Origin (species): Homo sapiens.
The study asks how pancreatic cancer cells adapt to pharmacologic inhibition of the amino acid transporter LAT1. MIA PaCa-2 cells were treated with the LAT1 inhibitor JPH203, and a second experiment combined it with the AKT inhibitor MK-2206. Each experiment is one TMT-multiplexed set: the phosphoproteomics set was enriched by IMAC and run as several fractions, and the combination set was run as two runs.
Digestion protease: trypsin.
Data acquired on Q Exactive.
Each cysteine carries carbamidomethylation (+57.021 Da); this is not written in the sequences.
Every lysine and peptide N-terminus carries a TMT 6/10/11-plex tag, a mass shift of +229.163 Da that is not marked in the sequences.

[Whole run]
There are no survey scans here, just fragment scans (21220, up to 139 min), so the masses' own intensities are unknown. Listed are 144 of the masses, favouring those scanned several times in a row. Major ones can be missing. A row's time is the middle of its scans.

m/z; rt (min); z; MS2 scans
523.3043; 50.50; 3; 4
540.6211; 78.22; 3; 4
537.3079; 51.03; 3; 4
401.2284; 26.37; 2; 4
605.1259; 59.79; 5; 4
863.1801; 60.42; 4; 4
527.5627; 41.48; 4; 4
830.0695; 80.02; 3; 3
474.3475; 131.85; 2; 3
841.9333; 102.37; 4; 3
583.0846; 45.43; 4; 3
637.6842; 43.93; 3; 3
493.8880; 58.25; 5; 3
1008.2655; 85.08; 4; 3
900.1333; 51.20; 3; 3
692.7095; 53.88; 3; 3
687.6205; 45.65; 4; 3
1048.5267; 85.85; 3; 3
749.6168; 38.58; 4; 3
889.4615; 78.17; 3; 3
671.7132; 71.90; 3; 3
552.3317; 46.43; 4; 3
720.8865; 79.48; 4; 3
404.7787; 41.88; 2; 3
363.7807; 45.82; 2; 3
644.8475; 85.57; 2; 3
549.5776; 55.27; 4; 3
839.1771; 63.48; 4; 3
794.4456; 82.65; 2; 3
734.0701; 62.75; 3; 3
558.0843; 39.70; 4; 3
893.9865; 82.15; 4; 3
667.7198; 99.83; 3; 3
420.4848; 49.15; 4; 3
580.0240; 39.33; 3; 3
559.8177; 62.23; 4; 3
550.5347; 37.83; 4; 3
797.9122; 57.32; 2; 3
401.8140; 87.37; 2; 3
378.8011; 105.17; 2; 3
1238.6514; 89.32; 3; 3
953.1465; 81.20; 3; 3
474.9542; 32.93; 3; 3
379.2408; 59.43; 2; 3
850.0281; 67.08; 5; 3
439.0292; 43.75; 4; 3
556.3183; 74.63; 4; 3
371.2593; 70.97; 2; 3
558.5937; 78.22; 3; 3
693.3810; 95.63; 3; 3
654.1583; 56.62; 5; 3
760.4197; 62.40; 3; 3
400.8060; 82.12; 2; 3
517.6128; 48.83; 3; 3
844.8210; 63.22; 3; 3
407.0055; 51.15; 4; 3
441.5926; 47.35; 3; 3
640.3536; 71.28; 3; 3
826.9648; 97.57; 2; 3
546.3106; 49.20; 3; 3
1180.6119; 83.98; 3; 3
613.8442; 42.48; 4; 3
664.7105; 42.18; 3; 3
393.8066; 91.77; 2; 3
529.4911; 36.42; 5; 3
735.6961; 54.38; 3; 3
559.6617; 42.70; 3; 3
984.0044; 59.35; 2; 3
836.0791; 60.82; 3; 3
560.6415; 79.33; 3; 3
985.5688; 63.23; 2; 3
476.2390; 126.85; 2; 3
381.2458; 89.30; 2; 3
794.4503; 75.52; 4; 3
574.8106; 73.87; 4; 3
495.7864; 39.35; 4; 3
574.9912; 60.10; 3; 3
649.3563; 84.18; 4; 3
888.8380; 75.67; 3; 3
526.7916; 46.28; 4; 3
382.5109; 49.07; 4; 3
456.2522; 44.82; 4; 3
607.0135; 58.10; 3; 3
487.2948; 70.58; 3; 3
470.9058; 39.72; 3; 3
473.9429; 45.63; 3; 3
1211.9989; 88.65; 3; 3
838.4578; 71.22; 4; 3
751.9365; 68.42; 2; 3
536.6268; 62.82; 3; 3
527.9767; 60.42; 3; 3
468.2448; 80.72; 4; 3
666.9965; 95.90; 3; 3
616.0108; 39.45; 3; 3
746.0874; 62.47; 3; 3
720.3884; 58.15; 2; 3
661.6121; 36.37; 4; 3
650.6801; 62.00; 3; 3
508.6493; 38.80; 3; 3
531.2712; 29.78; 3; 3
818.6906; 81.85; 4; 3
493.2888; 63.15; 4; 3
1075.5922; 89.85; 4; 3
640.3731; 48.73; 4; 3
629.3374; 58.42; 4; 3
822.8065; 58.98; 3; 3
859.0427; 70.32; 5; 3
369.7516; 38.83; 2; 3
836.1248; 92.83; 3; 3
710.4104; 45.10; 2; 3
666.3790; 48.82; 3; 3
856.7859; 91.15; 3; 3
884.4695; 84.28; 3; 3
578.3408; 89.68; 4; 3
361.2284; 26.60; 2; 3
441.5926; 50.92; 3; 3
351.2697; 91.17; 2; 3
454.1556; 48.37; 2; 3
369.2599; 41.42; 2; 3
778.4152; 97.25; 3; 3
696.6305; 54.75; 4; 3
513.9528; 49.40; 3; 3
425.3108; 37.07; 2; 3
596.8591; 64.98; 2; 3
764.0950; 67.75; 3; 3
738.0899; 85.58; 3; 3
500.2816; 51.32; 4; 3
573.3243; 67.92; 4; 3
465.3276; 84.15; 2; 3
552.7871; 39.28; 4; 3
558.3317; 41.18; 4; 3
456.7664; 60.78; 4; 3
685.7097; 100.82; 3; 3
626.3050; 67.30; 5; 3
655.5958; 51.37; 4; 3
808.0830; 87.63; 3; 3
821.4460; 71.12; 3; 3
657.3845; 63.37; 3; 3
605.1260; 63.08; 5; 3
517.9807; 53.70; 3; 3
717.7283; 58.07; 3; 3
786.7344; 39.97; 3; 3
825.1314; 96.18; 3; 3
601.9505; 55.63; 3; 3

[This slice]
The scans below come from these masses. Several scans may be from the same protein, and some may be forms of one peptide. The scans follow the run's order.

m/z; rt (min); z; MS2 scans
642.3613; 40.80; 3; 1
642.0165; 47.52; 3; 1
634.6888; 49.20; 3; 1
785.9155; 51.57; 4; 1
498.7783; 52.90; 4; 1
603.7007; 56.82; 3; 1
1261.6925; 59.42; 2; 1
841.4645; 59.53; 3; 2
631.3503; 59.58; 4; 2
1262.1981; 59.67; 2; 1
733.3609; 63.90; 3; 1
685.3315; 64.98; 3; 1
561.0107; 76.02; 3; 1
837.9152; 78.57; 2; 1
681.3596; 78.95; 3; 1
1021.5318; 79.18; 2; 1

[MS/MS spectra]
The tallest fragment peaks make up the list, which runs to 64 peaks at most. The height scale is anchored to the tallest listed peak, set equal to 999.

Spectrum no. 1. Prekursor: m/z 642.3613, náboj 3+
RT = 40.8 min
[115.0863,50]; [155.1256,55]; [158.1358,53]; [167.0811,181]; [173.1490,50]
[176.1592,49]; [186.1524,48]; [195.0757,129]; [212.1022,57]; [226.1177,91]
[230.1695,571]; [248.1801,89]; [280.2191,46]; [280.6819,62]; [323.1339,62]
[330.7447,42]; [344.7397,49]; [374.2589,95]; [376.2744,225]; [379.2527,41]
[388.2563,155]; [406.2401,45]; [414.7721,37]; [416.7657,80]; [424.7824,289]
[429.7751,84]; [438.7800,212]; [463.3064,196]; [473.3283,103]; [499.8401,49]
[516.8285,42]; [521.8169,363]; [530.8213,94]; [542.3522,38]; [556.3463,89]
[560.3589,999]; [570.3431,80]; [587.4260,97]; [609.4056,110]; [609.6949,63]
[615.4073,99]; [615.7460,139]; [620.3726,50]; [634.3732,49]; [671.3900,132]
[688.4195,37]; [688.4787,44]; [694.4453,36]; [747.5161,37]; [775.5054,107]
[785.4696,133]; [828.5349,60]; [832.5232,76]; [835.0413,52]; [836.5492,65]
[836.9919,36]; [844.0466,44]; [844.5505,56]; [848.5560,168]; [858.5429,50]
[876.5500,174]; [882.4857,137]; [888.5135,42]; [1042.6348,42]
Candidate: KTSTPS[Phospho]PQPSK - 98%
Protein: Structural maintenance of chromosomes protein 5 (SMC5, Q8IY18)
Fragment assignments: 376.2744 [y1], 463.3064 [y2], 560.3589 [y3], 280.6819 [y3^2], 688.4195 [y4], 785.4696 [y5], 587.4260 [b1], 688.4787 [b2], 344.7397 [b2^2], 775.5054 [b3], 388.2563 [b3^2], 876.5500 [b4], 438.7800 [b4^2], 542.3522 [y3-18], 671.3900 [y4-17], 379.2527 [b3-18^2], 858.5429 [b4-18], 429.7751 [b4-18^2], 1042.6348 [b6-98], 521.8169 [b6-98^2], 570.3431 [b7-98^2], 634.3732 [b8-98^2], 747.5161 [a3], 848.5560 [a4], 609.6949 [precursor-98^3], 226.1177 [internal-PQ], 230.1695 [intact tag]

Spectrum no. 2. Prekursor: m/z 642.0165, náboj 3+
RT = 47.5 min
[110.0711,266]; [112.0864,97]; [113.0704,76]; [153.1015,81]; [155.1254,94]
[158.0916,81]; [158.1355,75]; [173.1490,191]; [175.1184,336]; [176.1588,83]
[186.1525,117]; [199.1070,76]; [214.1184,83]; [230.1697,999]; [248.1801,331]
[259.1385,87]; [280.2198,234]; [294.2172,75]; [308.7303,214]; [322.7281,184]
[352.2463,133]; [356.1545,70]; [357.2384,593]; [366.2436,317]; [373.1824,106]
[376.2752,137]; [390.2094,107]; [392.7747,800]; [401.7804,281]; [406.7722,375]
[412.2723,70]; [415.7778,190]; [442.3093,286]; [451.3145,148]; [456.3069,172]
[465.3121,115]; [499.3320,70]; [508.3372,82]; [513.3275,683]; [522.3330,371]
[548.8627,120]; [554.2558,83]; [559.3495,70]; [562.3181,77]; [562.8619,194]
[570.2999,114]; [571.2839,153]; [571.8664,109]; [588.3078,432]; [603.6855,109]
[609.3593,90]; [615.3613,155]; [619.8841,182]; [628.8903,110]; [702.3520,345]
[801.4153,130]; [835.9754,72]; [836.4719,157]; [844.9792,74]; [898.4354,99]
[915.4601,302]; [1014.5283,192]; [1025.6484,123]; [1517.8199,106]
Candidate: KGS[Phospho]VVNVNPTNTR - 99%
Protein: Misshapen-like kinase 1 (MINK1, Q8N4C8) (or a close relative)
Fragment assignments: 175.1184 [y1], 390.2094 [y3], 588.3078 [y5], 702.3520 [y6], 801.4153 [y7], 915.4601 [y8], 1014.5283 [y9], 294.2172 [b1^2], 322.7281 [b2^2], 562.3181 [b6^2], 158.0916 [y1-17], 259.1385 [y2-17], 373.1824 [y3-17], 570.2999 [y5-18], 571.2839 [y5-17], 898.4354 [y8-17], 357.2384 [b3-98^2], 406.7722 [b4-98^2], 456.3069 [b5-98^2], 1025.6484 [b6-98], 513.3275 [b6-98^2], 562.8619 [b7-98^2], 619.8841 [b8-98^2], 1517.8199 [b10-17], 609.3593 [precursor-98^3], 199.1070 [internal-PT], 214.1184 [internal-VN], 112.0864 [immonium R-17], 230.1697 [intact tag]

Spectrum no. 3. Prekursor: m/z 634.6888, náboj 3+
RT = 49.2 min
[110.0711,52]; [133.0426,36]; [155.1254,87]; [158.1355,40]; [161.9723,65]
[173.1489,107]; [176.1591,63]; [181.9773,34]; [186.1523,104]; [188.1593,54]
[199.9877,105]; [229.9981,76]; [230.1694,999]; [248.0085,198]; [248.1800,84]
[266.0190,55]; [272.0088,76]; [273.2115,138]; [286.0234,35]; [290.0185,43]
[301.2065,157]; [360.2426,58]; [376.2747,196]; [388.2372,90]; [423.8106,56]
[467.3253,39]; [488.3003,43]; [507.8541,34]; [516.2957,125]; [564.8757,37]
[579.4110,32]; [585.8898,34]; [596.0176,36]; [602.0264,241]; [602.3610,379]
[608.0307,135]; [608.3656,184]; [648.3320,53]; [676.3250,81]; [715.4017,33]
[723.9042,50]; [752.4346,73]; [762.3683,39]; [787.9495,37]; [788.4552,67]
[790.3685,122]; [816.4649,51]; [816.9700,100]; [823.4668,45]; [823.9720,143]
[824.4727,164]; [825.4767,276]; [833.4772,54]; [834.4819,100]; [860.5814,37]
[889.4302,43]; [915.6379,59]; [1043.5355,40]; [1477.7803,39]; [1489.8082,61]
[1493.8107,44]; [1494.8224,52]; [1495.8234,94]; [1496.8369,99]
Candidate: ASQCNVS[Phospho]LKK - 99%
Protein: CTD small phosphatase-like protein (CTDSPL, O15194)
Fragment assignments: 376.2747 [y1], 423.8106 [y3^2], 301.2065 [b1], 388.2372 [b2], 516.2957 [b3], 676.3250 [b4], 790.3685 [b5], 889.4302 [b6], 915.6379 [y4-98], 507.8541 [y5-98^2], 564.8757 [y6-98^2], 752.4346 [y9-98^2], 273.2115 [a1], 360.2426 [a2], 488.3003 [a3], 648.3320 [a4], 762.3683 [a5], 602.0264 [precursor-98^3], 133.0426 [immonium C(cam)], 230.1694 [intact tag], 602.3610 [precursor-98^3 M+1]

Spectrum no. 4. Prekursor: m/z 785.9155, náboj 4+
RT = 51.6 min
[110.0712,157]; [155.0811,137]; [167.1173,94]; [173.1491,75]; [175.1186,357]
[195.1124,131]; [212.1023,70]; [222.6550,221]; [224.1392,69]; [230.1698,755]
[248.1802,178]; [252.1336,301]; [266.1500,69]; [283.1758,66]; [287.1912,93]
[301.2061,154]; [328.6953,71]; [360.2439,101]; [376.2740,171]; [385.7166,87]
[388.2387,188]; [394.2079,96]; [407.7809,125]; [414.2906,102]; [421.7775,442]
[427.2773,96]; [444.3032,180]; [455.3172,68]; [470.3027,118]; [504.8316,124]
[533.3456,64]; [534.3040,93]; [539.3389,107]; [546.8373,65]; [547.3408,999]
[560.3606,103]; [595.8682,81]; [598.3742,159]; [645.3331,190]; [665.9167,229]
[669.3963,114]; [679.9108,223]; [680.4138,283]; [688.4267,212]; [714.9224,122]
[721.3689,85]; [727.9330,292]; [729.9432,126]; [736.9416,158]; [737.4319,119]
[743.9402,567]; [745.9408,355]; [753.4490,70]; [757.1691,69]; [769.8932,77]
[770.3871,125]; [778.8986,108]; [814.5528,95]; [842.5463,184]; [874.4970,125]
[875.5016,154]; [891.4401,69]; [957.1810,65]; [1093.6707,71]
Candidate: GTPKPPGPPAQPPGPPNASS[Phospho]NPDLRR - 45%; or GTPKPPGPPAQPPGPPNAS[Phospho]SNPDLRR - 45%
Protein: Misshapen-like kinase 1 (MINK1, Q8N4C8)
Fragment assignments, taking the likeliest candidate: 175.1186 [y1], 444.3032 [y3], 222.6550 [y3^2], 328.6953 [y5^2], 385.7166 [y6^2], 287.1912 [b1], 388.2387 [b2], 842.5463 [b4], 421.7775 [b4^2], 470.3027 [b5^2], 1093.6707 [b7], 547.3408 [b7^2], 595.8682 [b8^2], 679.9108 [b10^2], 743.9402 [b11^2], 427.2773 [y3-17], 778.8986 [y15-98^2], 360.2439 [a2], 814.5528 [a4], 252.1336 [internal-PPG], 266.1500 [internal-PPA], 394.2079 [internal-PPAQ], 230.1698 [intact tag], 680.4138 [b10^2 M+1]

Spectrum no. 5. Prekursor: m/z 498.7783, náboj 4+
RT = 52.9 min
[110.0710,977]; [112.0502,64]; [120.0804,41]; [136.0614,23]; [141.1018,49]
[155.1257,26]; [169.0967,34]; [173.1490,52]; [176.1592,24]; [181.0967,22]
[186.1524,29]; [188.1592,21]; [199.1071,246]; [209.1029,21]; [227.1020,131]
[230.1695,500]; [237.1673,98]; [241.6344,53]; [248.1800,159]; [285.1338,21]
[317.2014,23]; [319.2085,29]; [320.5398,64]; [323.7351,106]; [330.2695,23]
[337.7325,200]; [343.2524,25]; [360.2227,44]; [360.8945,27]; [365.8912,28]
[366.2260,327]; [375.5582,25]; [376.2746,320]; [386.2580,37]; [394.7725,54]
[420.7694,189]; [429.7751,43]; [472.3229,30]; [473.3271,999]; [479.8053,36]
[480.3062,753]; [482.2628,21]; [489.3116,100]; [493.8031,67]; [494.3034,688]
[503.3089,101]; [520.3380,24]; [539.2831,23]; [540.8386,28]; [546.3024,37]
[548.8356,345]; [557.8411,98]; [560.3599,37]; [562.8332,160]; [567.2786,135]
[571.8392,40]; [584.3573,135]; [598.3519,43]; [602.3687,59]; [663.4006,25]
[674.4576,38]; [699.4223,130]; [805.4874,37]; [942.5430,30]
Candidate: SKPS[Phospho]FHAPEPK - 99%
Protein: Mitogen-activated protein kinase kinase kinase kinase 4 (MAP4K4, O95819)
Fragment assignments: 376.2746 [y1], 473.3271 [y2], 237.1673 [y2^2], 602.3687 [y3], 699.4223 [y4], 317.2014 [b1], 674.4576 [b2], 337.7325 [b2^2], 386.2580 [b3^2], 584.3573 [y3-18], 420.7694 [b4-98^2], 494.3034 [b5-98^2], 562.8332 [b6-98^2], 598.3519 [b7-98^2], 141.1018 [internal-AP-28], 169.0967 [internal-AP], 199.1071 [internal-PE-28], 209.1029 [internal-HA], 227.1020 [internal-PE], 285.1338 [internal-FH], 110.0710 [immonium H], 120.0804 [immonium F], 230.1695 [intact tag]

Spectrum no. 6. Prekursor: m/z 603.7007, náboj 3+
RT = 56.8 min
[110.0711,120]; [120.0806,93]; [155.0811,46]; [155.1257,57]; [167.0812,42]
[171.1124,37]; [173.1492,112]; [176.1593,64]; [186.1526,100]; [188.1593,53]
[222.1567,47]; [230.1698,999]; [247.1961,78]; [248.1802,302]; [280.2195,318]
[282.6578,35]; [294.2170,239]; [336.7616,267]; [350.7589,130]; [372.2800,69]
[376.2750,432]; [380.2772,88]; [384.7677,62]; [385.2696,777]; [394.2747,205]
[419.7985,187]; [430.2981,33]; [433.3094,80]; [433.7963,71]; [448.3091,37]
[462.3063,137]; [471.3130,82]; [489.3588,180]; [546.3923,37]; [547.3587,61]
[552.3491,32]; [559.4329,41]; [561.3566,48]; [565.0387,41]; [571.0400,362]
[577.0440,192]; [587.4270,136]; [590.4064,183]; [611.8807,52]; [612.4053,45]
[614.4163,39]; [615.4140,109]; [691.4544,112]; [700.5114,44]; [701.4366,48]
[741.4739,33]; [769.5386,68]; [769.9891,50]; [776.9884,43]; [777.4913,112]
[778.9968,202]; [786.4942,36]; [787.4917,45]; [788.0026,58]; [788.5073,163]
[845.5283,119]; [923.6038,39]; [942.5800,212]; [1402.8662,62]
Candidate: KLS[Phospho]PGPTTLK - 99%
Protein: Ataxin-7-like protein 2 (ATXN7L2, Q5T6C5)
Fragment assignments: 376.2750 [y1], 489.3588 [y2], 590.4064 [y3], 691.4544 [y4], 788.5073 [y5], 845.5283 [y6], 942.5800 [y7], 587.4270 [b1], 294.2170 [b1^2], 700.5114 [b2], 350.7589 [b2^2], 769.5386 [b3-98], 385.2696 [b3-98^2], 433.7963 [b4-98^2], 923.6038 [b5-98], 462.3063 [b5-98^2], 561.3566 [b7-98^2], 611.8807 [b8-98^2], 559.4329 [a1], 571.0400 [precursor-98^3], 155.0811 [internal-PG], 230.1698 [intact tag]

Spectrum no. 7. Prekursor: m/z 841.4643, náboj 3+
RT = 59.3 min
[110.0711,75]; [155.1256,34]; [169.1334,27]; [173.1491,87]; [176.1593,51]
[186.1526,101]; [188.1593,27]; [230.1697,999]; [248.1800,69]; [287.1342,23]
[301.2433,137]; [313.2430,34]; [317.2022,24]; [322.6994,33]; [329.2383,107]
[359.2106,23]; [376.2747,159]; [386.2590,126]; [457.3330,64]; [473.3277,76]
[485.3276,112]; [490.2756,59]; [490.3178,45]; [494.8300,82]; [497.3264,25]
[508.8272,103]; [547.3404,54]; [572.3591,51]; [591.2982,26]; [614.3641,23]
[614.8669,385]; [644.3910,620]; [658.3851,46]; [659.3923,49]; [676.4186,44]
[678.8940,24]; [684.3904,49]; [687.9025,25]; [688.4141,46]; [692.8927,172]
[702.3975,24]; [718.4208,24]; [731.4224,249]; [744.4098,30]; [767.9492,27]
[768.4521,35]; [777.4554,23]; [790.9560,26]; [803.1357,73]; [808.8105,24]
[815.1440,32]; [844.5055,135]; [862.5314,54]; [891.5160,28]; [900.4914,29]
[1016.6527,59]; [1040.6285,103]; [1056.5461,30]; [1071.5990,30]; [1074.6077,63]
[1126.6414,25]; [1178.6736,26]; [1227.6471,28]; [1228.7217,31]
Candidate: VGVSSKPDSS[Phospho]PVLSPGNK - 95%
Protein: Misshapen-like kinase 1 (MINK1, Q8N4C8)
Fragment assignments: 376.2747 [y1], 490.3178 [y2], 547.3404 [y3], 644.3910 [y4], 322.6994 [y4^2], 731.4224 [y5], 844.5055 [y6], 1040.6285 [y8], 329.2383 [b1], 386.2590 [b2], 485.3276 [b3], 572.3591 [b4], 659.3923 [b5], 1016.6527 [b6], 508.8272 [b6^2], 1228.7217 [b8], 614.8669 [b8^2], 658.3851 [b9^2], 692.8927 [b10-98^2], 790.9560 [b12-98^2], 301.2433 [a1], 457.3330 [a3], 808.8105 [precursor-98^3], 230.1697 [intact tag]

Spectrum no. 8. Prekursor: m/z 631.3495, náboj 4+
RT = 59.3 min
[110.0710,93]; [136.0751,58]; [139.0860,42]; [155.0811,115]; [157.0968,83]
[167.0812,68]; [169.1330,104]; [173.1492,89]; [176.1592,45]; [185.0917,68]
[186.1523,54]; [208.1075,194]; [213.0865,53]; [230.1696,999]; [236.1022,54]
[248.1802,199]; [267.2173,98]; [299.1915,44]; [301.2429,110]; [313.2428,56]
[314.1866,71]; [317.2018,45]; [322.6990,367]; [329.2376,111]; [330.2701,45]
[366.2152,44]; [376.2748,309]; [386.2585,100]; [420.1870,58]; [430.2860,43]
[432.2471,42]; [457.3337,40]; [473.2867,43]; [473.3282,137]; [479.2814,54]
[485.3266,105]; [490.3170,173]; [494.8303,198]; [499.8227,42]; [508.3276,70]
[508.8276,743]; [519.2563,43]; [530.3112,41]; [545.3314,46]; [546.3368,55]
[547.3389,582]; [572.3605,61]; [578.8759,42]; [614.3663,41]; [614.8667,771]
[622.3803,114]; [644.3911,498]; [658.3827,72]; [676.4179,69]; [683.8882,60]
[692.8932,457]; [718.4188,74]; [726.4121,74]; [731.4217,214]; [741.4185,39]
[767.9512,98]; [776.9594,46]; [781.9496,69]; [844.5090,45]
The same neutral mass as scan 7, at another charge and at about the same time. The peaks in common include that scan's b9^2, y1, y2, y3, y4, y4^2, y5 and y6.
Candidate: VGVSSKPDSS[Phospho]PVLSPGNK - 95%
Protein: Misshapen-like kinase 1 (MINK1, Q8N4C8)
Fragment assignments: 376.2748 [y1], 490.3170 [y2], 547.3389 [y3], 644.3911 [y4], 322.6990 [y4^2], 731.4217 [y5], 366.2152 [y5^2], 844.5090 [y6], 329.2376 [b1], 386.2585 [b2], 485.3266 [b3], 572.3605 [b4], 508.8276 [b6^2], 614.8667 [b8^2], 658.3827 [b9^2], 473.2867 [y2-17], 530.3112 [y3-17], 314.1866 [y4-17^2], 499.8227 [b6-18^2], 692.8932 [b10-98^2], 741.4185 [b11-98^2], 301.2429 [a1], 457.3337 [a3], 155.0811 [internal-PG], 157.0968 [internal-GV], 167.0812 [internal-SP-18], 185.0917 [internal-SP], 213.0865 [internal-PD], 230.1696 [intact tag]

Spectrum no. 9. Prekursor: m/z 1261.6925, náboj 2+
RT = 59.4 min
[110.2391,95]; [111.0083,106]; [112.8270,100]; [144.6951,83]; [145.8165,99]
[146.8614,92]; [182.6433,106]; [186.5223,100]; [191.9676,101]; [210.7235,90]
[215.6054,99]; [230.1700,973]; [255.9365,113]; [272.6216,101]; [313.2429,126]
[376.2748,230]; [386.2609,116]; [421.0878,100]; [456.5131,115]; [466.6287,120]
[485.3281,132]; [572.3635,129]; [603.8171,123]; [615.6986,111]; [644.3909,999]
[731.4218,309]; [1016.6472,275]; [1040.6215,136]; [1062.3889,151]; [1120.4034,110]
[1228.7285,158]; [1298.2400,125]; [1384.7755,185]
Same neutral mass as scan 7, in a different charge state and at about the same time. Recurring here: that scan's b3, b4, b6, b8, y1, y4, y5 and y8.
Candidate: VGVSSKPDSS[Phospho]PVLSPGNK - 90%; or VGVSSKPDS[Phospho]SPVLSPGNK - 5%
Protein: Misshapen-like kinase 1 (MINK1, Q8N4C8)
Fragment assignments, taking the likeliest candidate: 376.2748 [y1], 644.3909 [y4], 731.4218 [y5], 1040.6215 [y8], 386.2609 [b2], 485.3281 [b3], 572.3635 [b4], 1016.6472 [b6], 1228.7285 [b8], 1384.7755 [b10-98], 230.1700 [intact tag]

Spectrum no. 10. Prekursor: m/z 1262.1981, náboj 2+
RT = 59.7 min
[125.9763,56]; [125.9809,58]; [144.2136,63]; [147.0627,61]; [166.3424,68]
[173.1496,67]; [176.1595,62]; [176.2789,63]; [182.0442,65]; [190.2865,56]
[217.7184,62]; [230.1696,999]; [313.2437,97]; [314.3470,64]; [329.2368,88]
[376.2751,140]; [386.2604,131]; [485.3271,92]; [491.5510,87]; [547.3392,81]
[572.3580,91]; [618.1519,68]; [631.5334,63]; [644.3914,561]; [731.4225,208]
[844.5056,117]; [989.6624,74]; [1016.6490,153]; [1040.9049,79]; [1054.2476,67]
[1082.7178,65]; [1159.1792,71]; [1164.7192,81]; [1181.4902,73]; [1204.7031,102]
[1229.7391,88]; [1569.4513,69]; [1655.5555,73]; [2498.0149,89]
Candidate: VGVSSKPDSS[Phospho]PVLSPGNK picked at isotope +1 - 65%; or VGVSSKPDS[Phospho]SPVLSPGNK picked at isotope +1 - 30%
Protein: Misshapen-like kinase 1 (MINK1, Q8N4C8)
Fragment assignments, taking the likeliest candidate: 376.2751 [y1], 547.3392 [y3], 644.3914 [y4], 731.4225 [y5], 844.5056 [y6], 329.2368 [b1], 386.2604 [b2], 485.3271 [b3], 572.3580 [b4], 1016.6490 [b6], 230.1696 [intact tag]

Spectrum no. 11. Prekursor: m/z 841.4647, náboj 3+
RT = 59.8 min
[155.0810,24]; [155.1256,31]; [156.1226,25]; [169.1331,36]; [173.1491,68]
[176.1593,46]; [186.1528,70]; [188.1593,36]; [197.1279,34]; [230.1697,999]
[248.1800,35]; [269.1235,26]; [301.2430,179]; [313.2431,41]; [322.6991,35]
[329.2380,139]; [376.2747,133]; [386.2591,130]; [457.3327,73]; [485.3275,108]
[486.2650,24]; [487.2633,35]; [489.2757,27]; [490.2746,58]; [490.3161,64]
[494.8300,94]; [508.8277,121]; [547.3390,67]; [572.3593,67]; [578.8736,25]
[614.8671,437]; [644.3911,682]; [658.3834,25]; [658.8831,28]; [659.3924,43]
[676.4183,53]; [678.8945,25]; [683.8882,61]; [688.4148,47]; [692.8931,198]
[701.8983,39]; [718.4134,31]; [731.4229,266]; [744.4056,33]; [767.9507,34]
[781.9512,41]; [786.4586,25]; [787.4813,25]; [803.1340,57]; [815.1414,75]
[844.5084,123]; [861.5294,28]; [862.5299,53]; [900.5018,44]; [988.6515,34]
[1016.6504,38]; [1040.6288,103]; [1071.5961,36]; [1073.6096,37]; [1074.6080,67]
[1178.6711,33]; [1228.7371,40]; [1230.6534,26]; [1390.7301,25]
The same precursor as scan 7. The peaks in common include that scan's y1, y2, y3, y4, y4^2, y5, y6 and y8.
Candidate: VGVSSKPDSS[Phospho]PVLSPGNK - 98%
Protein: Misshapen-like kinase 1 (MINK1, Q8N4C8)
Fragment assignments: 376.2747 [y1], 490.3161 [y2], 547.3390 [y3], 644.3911 [y4], 322.6991 [y4^2], 731.4229 [y5], 844.5084 [y6], 1040.6288 [y8], 329.2380 [b1], 386.2591 [b2], 485.3275 [b3], 572.3593 [b4], 659.3924 [b5], 1016.6504 [b6], 508.8277 [b6^2], 1228.7371 [b8], 614.8671 [b8^2], 658.3834 [b9^2], 692.8931 [b10-98^2], 301.2430 [a1], 457.3327 [a3], 988.6515 [a6], 155.0810 [internal-PG], 169.1331 [internal-PV-28], 197.1279 [internal-PV], 269.1235 [internal-PGN], 230.1697 [intact tag], 658.8831 [b9^2 M+1]

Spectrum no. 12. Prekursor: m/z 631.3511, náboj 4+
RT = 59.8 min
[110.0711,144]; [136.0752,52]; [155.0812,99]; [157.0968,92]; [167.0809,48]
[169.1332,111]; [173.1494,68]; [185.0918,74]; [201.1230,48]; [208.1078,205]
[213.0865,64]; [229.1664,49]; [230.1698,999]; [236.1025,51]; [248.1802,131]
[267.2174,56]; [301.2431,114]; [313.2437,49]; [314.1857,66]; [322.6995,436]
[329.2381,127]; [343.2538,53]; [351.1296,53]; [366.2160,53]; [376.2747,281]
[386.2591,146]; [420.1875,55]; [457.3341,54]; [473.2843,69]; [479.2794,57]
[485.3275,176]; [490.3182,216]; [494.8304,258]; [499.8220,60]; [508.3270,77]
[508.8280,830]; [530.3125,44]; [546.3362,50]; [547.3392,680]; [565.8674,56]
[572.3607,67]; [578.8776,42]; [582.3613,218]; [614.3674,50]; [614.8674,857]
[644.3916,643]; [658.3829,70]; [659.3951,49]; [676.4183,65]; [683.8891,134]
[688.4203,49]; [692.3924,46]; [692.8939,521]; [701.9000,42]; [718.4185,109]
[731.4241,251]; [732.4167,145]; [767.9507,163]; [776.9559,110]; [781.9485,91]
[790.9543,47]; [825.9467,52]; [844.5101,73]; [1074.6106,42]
The same neutral mass as scan 11, in a different charge state and at about the same time. Shared peaks include scan 11's b9^2, y1, y2, y3, y4, y4^2, y5 and y6.
Candidate: VGVSSKPDSS[Phospho]PVLSPGNK - 95%
Protein: Misshapen-like kinase 1 (MINK1, Q8N4C8)
Fragment assignments: 376.2747 [y1], 490.3182 [y2], 547.3392 [y3], 644.3916 [y4], 322.6995 [y4^2], 731.4241 [y5], 366.2160 [y5^2], 844.5101 [y6], 329.2381 [b1], 386.2591 [b2], 485.3275 [b3], 572.3607 [b4], 659.3951 [b5], 508.8280 [b6^2], 614.8674 [b8^2], 658.3829 [b9^2], 530.3125 [y3-17], 314.1857 [y4-17^2], 499.8220 [b6-18^2], 692.8939 [b10-98^2], 790.9543 [b12-98^2], 301.2431 [a1], 457.3341 [a3], 155.0812 [internal-PG], 157.0968 [internal-GV], 167.0809 [internal-SP-18], 185.0918 [internal-SP], 201.1230 [internal-LS], 213.0865 [internal-PD], 230.1698 [intact tag]

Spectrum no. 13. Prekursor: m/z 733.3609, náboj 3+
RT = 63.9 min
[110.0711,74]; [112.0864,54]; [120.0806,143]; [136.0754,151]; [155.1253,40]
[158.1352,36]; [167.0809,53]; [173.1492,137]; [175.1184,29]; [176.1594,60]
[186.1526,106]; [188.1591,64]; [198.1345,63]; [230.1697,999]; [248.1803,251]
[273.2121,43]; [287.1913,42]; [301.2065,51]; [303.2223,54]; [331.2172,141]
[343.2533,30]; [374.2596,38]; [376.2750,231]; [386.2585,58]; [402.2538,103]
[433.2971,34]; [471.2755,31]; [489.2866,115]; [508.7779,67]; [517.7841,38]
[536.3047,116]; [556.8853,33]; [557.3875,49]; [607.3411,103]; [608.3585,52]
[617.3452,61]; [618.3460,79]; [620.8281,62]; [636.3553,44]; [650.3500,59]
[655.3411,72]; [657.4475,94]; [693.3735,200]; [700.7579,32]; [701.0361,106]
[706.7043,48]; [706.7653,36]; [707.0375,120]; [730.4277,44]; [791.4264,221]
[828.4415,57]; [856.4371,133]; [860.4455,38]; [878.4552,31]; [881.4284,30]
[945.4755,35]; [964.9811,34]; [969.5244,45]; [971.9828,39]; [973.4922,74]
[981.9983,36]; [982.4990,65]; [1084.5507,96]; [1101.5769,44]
Candidate: TASFGYLDRS[Phospho]PSACK - 99%
Protein: DENN domain-containing protein 2B (DENND2B, P78524)
Fragment assignments: 376.2750 [y1], 536.3047 [y2], 607.3411 [y3], 791.4264 [y5], 331.2172 [b1], 402.2538 [b2], 489.2866 [b3], 636.3553 [b4], 693.3735 [b5], 856.4371 [b6], 969.5244 [b7], 1084.5507 [b8], 620.8281 [b9^2], 860.4455 [y6-98], 508.7779 [y7-98^2], 471.2755 [b3-18], 618.3460 [b4-18], 655.3411 [b10-98^2], 303.2223 [a1], 374.2596 [a2], 608.3585 [a4], 828.4415 [a6], 112.0864 [immonium R-17], 120.0806 [immonium F], 136.0754 [immonium Y], 230.1697 [intact tag]

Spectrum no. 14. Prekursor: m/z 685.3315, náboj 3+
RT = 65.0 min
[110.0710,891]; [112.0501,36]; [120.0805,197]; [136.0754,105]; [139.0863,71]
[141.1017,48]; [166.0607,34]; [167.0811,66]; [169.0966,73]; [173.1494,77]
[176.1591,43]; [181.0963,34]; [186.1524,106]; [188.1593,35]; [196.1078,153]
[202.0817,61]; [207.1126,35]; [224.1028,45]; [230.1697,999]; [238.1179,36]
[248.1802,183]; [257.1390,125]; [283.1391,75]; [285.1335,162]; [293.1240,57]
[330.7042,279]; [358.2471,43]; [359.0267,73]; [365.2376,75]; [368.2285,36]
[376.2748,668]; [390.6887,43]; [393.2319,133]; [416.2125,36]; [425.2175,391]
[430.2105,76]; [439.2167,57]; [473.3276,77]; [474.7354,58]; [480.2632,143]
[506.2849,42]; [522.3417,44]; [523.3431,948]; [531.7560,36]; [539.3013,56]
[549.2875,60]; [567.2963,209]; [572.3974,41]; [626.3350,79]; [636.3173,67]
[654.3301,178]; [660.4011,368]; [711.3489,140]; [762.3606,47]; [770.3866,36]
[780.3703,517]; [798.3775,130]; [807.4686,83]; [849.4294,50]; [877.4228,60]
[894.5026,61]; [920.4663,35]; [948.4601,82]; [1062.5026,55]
Candidate: YSSSGS[Phospho]PANSFHFK - 99%
Protein: Eukaryotic elongation factor 2 kinase (EEF2K, O00418)
Fragment assignments: 376.2748 [y1], 523.3431 [y2], 660.4011 [y3], 330.7042 [y3^2], 807.4686 [y4], 894.5026 [y5], 393.2319 [b1], 480.2632 [b2], 567.2963 [b3], 654.3301 [b4], 711.3489 [b5], 549.2875 [b3-18], 636.3173 [b4-18], 780.3703 [b6-98], 877.4228 [b7-98], 948.4601 [b8-98], 1062.5026 [b9-98], 365.2376 [a1], 539.3013 [a3], 626.3350 [a4], 141.1017 [internal-PA-28], 169.0966 [internal-PA], 202.0817 [internal-NS], 257.1390 [internal-FH-28], 283.1391 [internal-PAN], 285.1335 [internal-FH], 110.0710 [immonium H], 120.0805 [immonium F], 136.0754 [immonium Y], 230.1697 [intact tag]

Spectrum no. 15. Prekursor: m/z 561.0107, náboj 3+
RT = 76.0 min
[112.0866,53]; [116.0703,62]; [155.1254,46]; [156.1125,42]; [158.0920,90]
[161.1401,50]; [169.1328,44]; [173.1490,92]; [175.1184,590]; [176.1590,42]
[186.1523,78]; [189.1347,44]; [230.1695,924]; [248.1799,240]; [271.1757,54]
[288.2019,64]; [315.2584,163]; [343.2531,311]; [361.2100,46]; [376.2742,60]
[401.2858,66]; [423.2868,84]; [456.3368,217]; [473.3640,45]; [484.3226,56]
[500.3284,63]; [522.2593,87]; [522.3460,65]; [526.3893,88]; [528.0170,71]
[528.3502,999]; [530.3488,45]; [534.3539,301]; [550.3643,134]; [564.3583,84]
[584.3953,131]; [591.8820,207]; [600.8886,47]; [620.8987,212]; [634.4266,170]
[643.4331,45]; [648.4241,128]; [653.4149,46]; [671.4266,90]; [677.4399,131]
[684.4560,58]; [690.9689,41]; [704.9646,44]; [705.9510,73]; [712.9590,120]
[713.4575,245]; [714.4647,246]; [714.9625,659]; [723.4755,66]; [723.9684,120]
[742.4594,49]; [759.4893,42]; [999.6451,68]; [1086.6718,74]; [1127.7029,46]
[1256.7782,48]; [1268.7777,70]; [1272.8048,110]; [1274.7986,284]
Candidate: LLQSAKT[Phospho]ILR - 99%
Protein: Eukaryotic elongation factor 2 kinase (EEF2K, O00418)
Fragment assignments: 175.1184 [y1], 288.2019 [y2], 401.2858 [y3], 343.2531 [b1], 456.3368 [b2], 584.3953 [b3], 671.4266 [b4], 742.4594 [b5], 550.3643 [b6^2], 158.0920 [y1-17], 271.1757 [y2-17], 484.3226 [y4-98], 999.6451 [y7-98], 500.3284 [y7-98^2], 1127.7029 [y8-98], 564.3583 [y8-98^2], 620.8987 [y9-98^2], 653.4149 [b4-18], 591.8820 [b7-98^2], 648.4241 [b8-98^2], 704.9646 [b9-98^2], 315.2584 [a1], 643.4331 [a4], 714.4647 [a5], 528.3502 [precursor-98^3], 112.0866 [immonium R-17], 230.1695 [intact tag]

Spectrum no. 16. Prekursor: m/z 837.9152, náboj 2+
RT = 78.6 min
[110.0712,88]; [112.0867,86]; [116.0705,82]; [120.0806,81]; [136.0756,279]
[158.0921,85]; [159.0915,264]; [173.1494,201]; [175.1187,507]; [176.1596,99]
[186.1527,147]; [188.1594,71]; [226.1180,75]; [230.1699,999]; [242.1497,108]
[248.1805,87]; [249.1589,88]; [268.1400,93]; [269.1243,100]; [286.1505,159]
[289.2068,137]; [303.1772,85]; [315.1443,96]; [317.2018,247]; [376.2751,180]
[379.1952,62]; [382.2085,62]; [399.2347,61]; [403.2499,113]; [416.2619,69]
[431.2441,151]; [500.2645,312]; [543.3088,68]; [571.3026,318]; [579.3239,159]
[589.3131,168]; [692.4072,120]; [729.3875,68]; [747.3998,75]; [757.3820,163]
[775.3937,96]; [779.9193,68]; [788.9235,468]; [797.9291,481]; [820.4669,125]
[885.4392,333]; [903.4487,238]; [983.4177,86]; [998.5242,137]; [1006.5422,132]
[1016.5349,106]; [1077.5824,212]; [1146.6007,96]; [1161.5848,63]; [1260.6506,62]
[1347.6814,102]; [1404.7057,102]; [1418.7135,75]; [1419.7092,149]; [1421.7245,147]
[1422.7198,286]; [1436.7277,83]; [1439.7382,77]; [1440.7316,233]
Candidate: SNS[Phospho]AWQIYLQR - 99%
Protein: Misshapen-like kinase 1 (MINK1, Q8N4C8)
Fragment assignments: 175.1187 [y1], 303.1772 [y2], 416.2619 [y3], 579.3239 [y4], 692.4072 [y5], 820.4669 [y6], 1006.5422 [y7], 1077.5824 [y8], 317.2018 [b1], 431.2441 [b2], 983.4177 [b6], 158.0921 [y1-17], 286.1505 [y2-17], 399.2347 [y3-17], 1146.6007 [y9-98], 1260.6506 [y10-98], 500.2645 [b3-98], 571.3026 [b4-98], 757.3820 [b5-98], 885.4392 [b6-98], 998.5242 [b7-98], 1161.5848 [b8-98], 289.2068 [a1], 403.2499 [a2], 788.9235 [precursor-98^2], 242.1497 [internal-QI], 315.1443 [internal-WQ], 112.0867 [immonium R-17], 136.0756 [immonium Y], 159.0915 [immonium W], 230.1699 [intact tag]

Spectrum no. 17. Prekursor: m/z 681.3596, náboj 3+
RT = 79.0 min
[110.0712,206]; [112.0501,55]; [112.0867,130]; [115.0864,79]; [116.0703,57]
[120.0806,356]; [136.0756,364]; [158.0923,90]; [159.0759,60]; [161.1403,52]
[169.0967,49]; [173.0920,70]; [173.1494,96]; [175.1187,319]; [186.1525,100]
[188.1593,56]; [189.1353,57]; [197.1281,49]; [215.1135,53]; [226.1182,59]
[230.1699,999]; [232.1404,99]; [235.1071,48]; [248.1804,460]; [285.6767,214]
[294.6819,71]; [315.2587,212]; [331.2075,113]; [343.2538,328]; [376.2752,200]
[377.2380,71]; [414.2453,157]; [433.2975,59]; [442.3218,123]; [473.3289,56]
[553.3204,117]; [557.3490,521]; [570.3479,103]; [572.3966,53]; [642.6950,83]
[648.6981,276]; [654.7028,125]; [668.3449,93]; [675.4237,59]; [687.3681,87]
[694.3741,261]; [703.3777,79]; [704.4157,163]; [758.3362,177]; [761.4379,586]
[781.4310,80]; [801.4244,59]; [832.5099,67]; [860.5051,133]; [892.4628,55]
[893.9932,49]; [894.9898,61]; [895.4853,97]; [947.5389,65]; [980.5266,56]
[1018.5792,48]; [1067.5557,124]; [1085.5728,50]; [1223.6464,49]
Candidate: LVDFGVSAQLDRT[Phospho]VGR - 99%
Protein: Misshapen-like kinase 1 (MINK1, Q8N4C8) (or a close relative)
Fragment assignments: 175.1187 [y1], 232.1404 [y2], 331.2075 [y3], 343.2538 [b1], 442.3218 [b2], 557.3490 [b3], 704.4157 [b4], 761.4379 [b5], 860.5051 [b6], 947.5389 [b7], 1018.5792 [b8], 158.0923 [y1-17], 215.1135 [y2-17], 414.2453 [y4-98], 570.3479 [y5-98], 285.6767 [y5-98^2], 694.3741 [y13-98^2], 801.4244 [y15-98^2], 315.2587 [a1], 832.5099 [a6], 648.6981 [precursor-98^3], 159.0759 [internal-SA], 112.0867 [immonium R-17], 120.0806 [immonium F], 230.1699 [intact tag]

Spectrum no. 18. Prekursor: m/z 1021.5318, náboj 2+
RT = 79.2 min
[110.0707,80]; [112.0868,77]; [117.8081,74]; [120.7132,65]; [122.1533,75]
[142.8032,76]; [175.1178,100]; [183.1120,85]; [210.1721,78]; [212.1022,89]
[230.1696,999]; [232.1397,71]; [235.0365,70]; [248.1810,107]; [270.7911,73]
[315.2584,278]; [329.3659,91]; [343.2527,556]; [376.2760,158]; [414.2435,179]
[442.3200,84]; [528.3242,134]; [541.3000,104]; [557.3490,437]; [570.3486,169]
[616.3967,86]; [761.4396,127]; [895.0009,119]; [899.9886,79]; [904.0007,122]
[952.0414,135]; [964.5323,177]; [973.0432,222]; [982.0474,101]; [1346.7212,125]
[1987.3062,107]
The same neutral mass as scan 17, at another charge and at about the same time. Shared peaks include that scan's b1, b2, b3, b5, y1 and y2.
Candidate: LVDFGVSAQLDRT[Phospho]VGR - 90%; or LVDFGVS[Phospho]AQLDRTVGR - 5%
Protein: Misshapen-like kinase 1 (MINK1, Q8N4C8) (or a close relative)
Fragment assignments, taking the likeliest candidate: 175.1178 [y1], 232.1397 [y2], 343.2527 [b1], 442.3200 [b2], 557.3490 [b3], 761.4396 [b5], 414.2435 [y4-98], 570.3486 [y5-98], 315.2584 [a1], 112.0868 [immonium R-17], 230.1696 [intact tag]

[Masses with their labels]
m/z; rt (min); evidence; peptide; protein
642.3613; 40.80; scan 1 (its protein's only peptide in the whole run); KTSTPS[Phospho]PQPSK; SMC5 (rests on one peptide)
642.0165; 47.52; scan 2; KGS[Phospho]VVNVNPTNTR; MINK1 (or a close relative)
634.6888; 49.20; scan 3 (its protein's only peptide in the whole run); ASQCNVS[Phospho]LKK; CTDSPL (rests on one peptide)
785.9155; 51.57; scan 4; GTPKPPGPPAQPPGPPNASS[Phospho]NPDLRR (site uncertain); MINK1
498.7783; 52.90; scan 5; SKPS[Phospho]FHAPEPK; MAP4K4
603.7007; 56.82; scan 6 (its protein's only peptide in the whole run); KLS[Phospho]PGPTTLK; ATXN7L2 (rests on one peptide)
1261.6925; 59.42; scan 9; VGVSSKPDSS[Phospho]PVLSPGNK (site uncertain); MINK1
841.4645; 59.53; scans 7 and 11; VGVSSKPDSS[Phospho]PVLSPGNK; MINK1
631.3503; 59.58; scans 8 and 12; VGVSSKPDSS[Phospho]PVLSPGNK; MINK1
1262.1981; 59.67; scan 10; VGVSSKPDSS[Phospho]PVLSPGNK picked at isotope +1 (site uncertain); MINK1
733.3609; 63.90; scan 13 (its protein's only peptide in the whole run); TASFGYLDRS[Phospho]PSACK; DENND2B (rests on one peptide)
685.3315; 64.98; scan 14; YSSSGS[Phospho]PANSFHFK; EEF2K
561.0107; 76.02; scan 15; LLQSAKT[Phospho]ILR; EEF2K
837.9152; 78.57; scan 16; SNS[Phospho]AWQIYLQR; MINK1
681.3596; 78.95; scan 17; LVDFGVSAQLDRT[Phospho]VGR; MINK1 (or a close relative)
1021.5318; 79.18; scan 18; LVDFGVSAQLDRT[Phospho]VGR (site uncertain); MINK1 (or a close relative)

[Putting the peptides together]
- Scans 2, 4, 7, 8, 9, 10, 11, 12, 16, 17 and 18: 5 peptides of Misshapen-like kinase 1 (MINK1, Q8N4C8). These scans cover residues 169-184, 699-709, 714-739, 769-786 and 991-1003 of its 1332 residues. 2 of the peptides could also come from a close relative.
- Scans 14 and 15: 2 peptides of Eukaryotic elongation factor 2 kinase (EEF2K, O00418). These scans cover residues 69-82 and 342-351 of its 725 residues.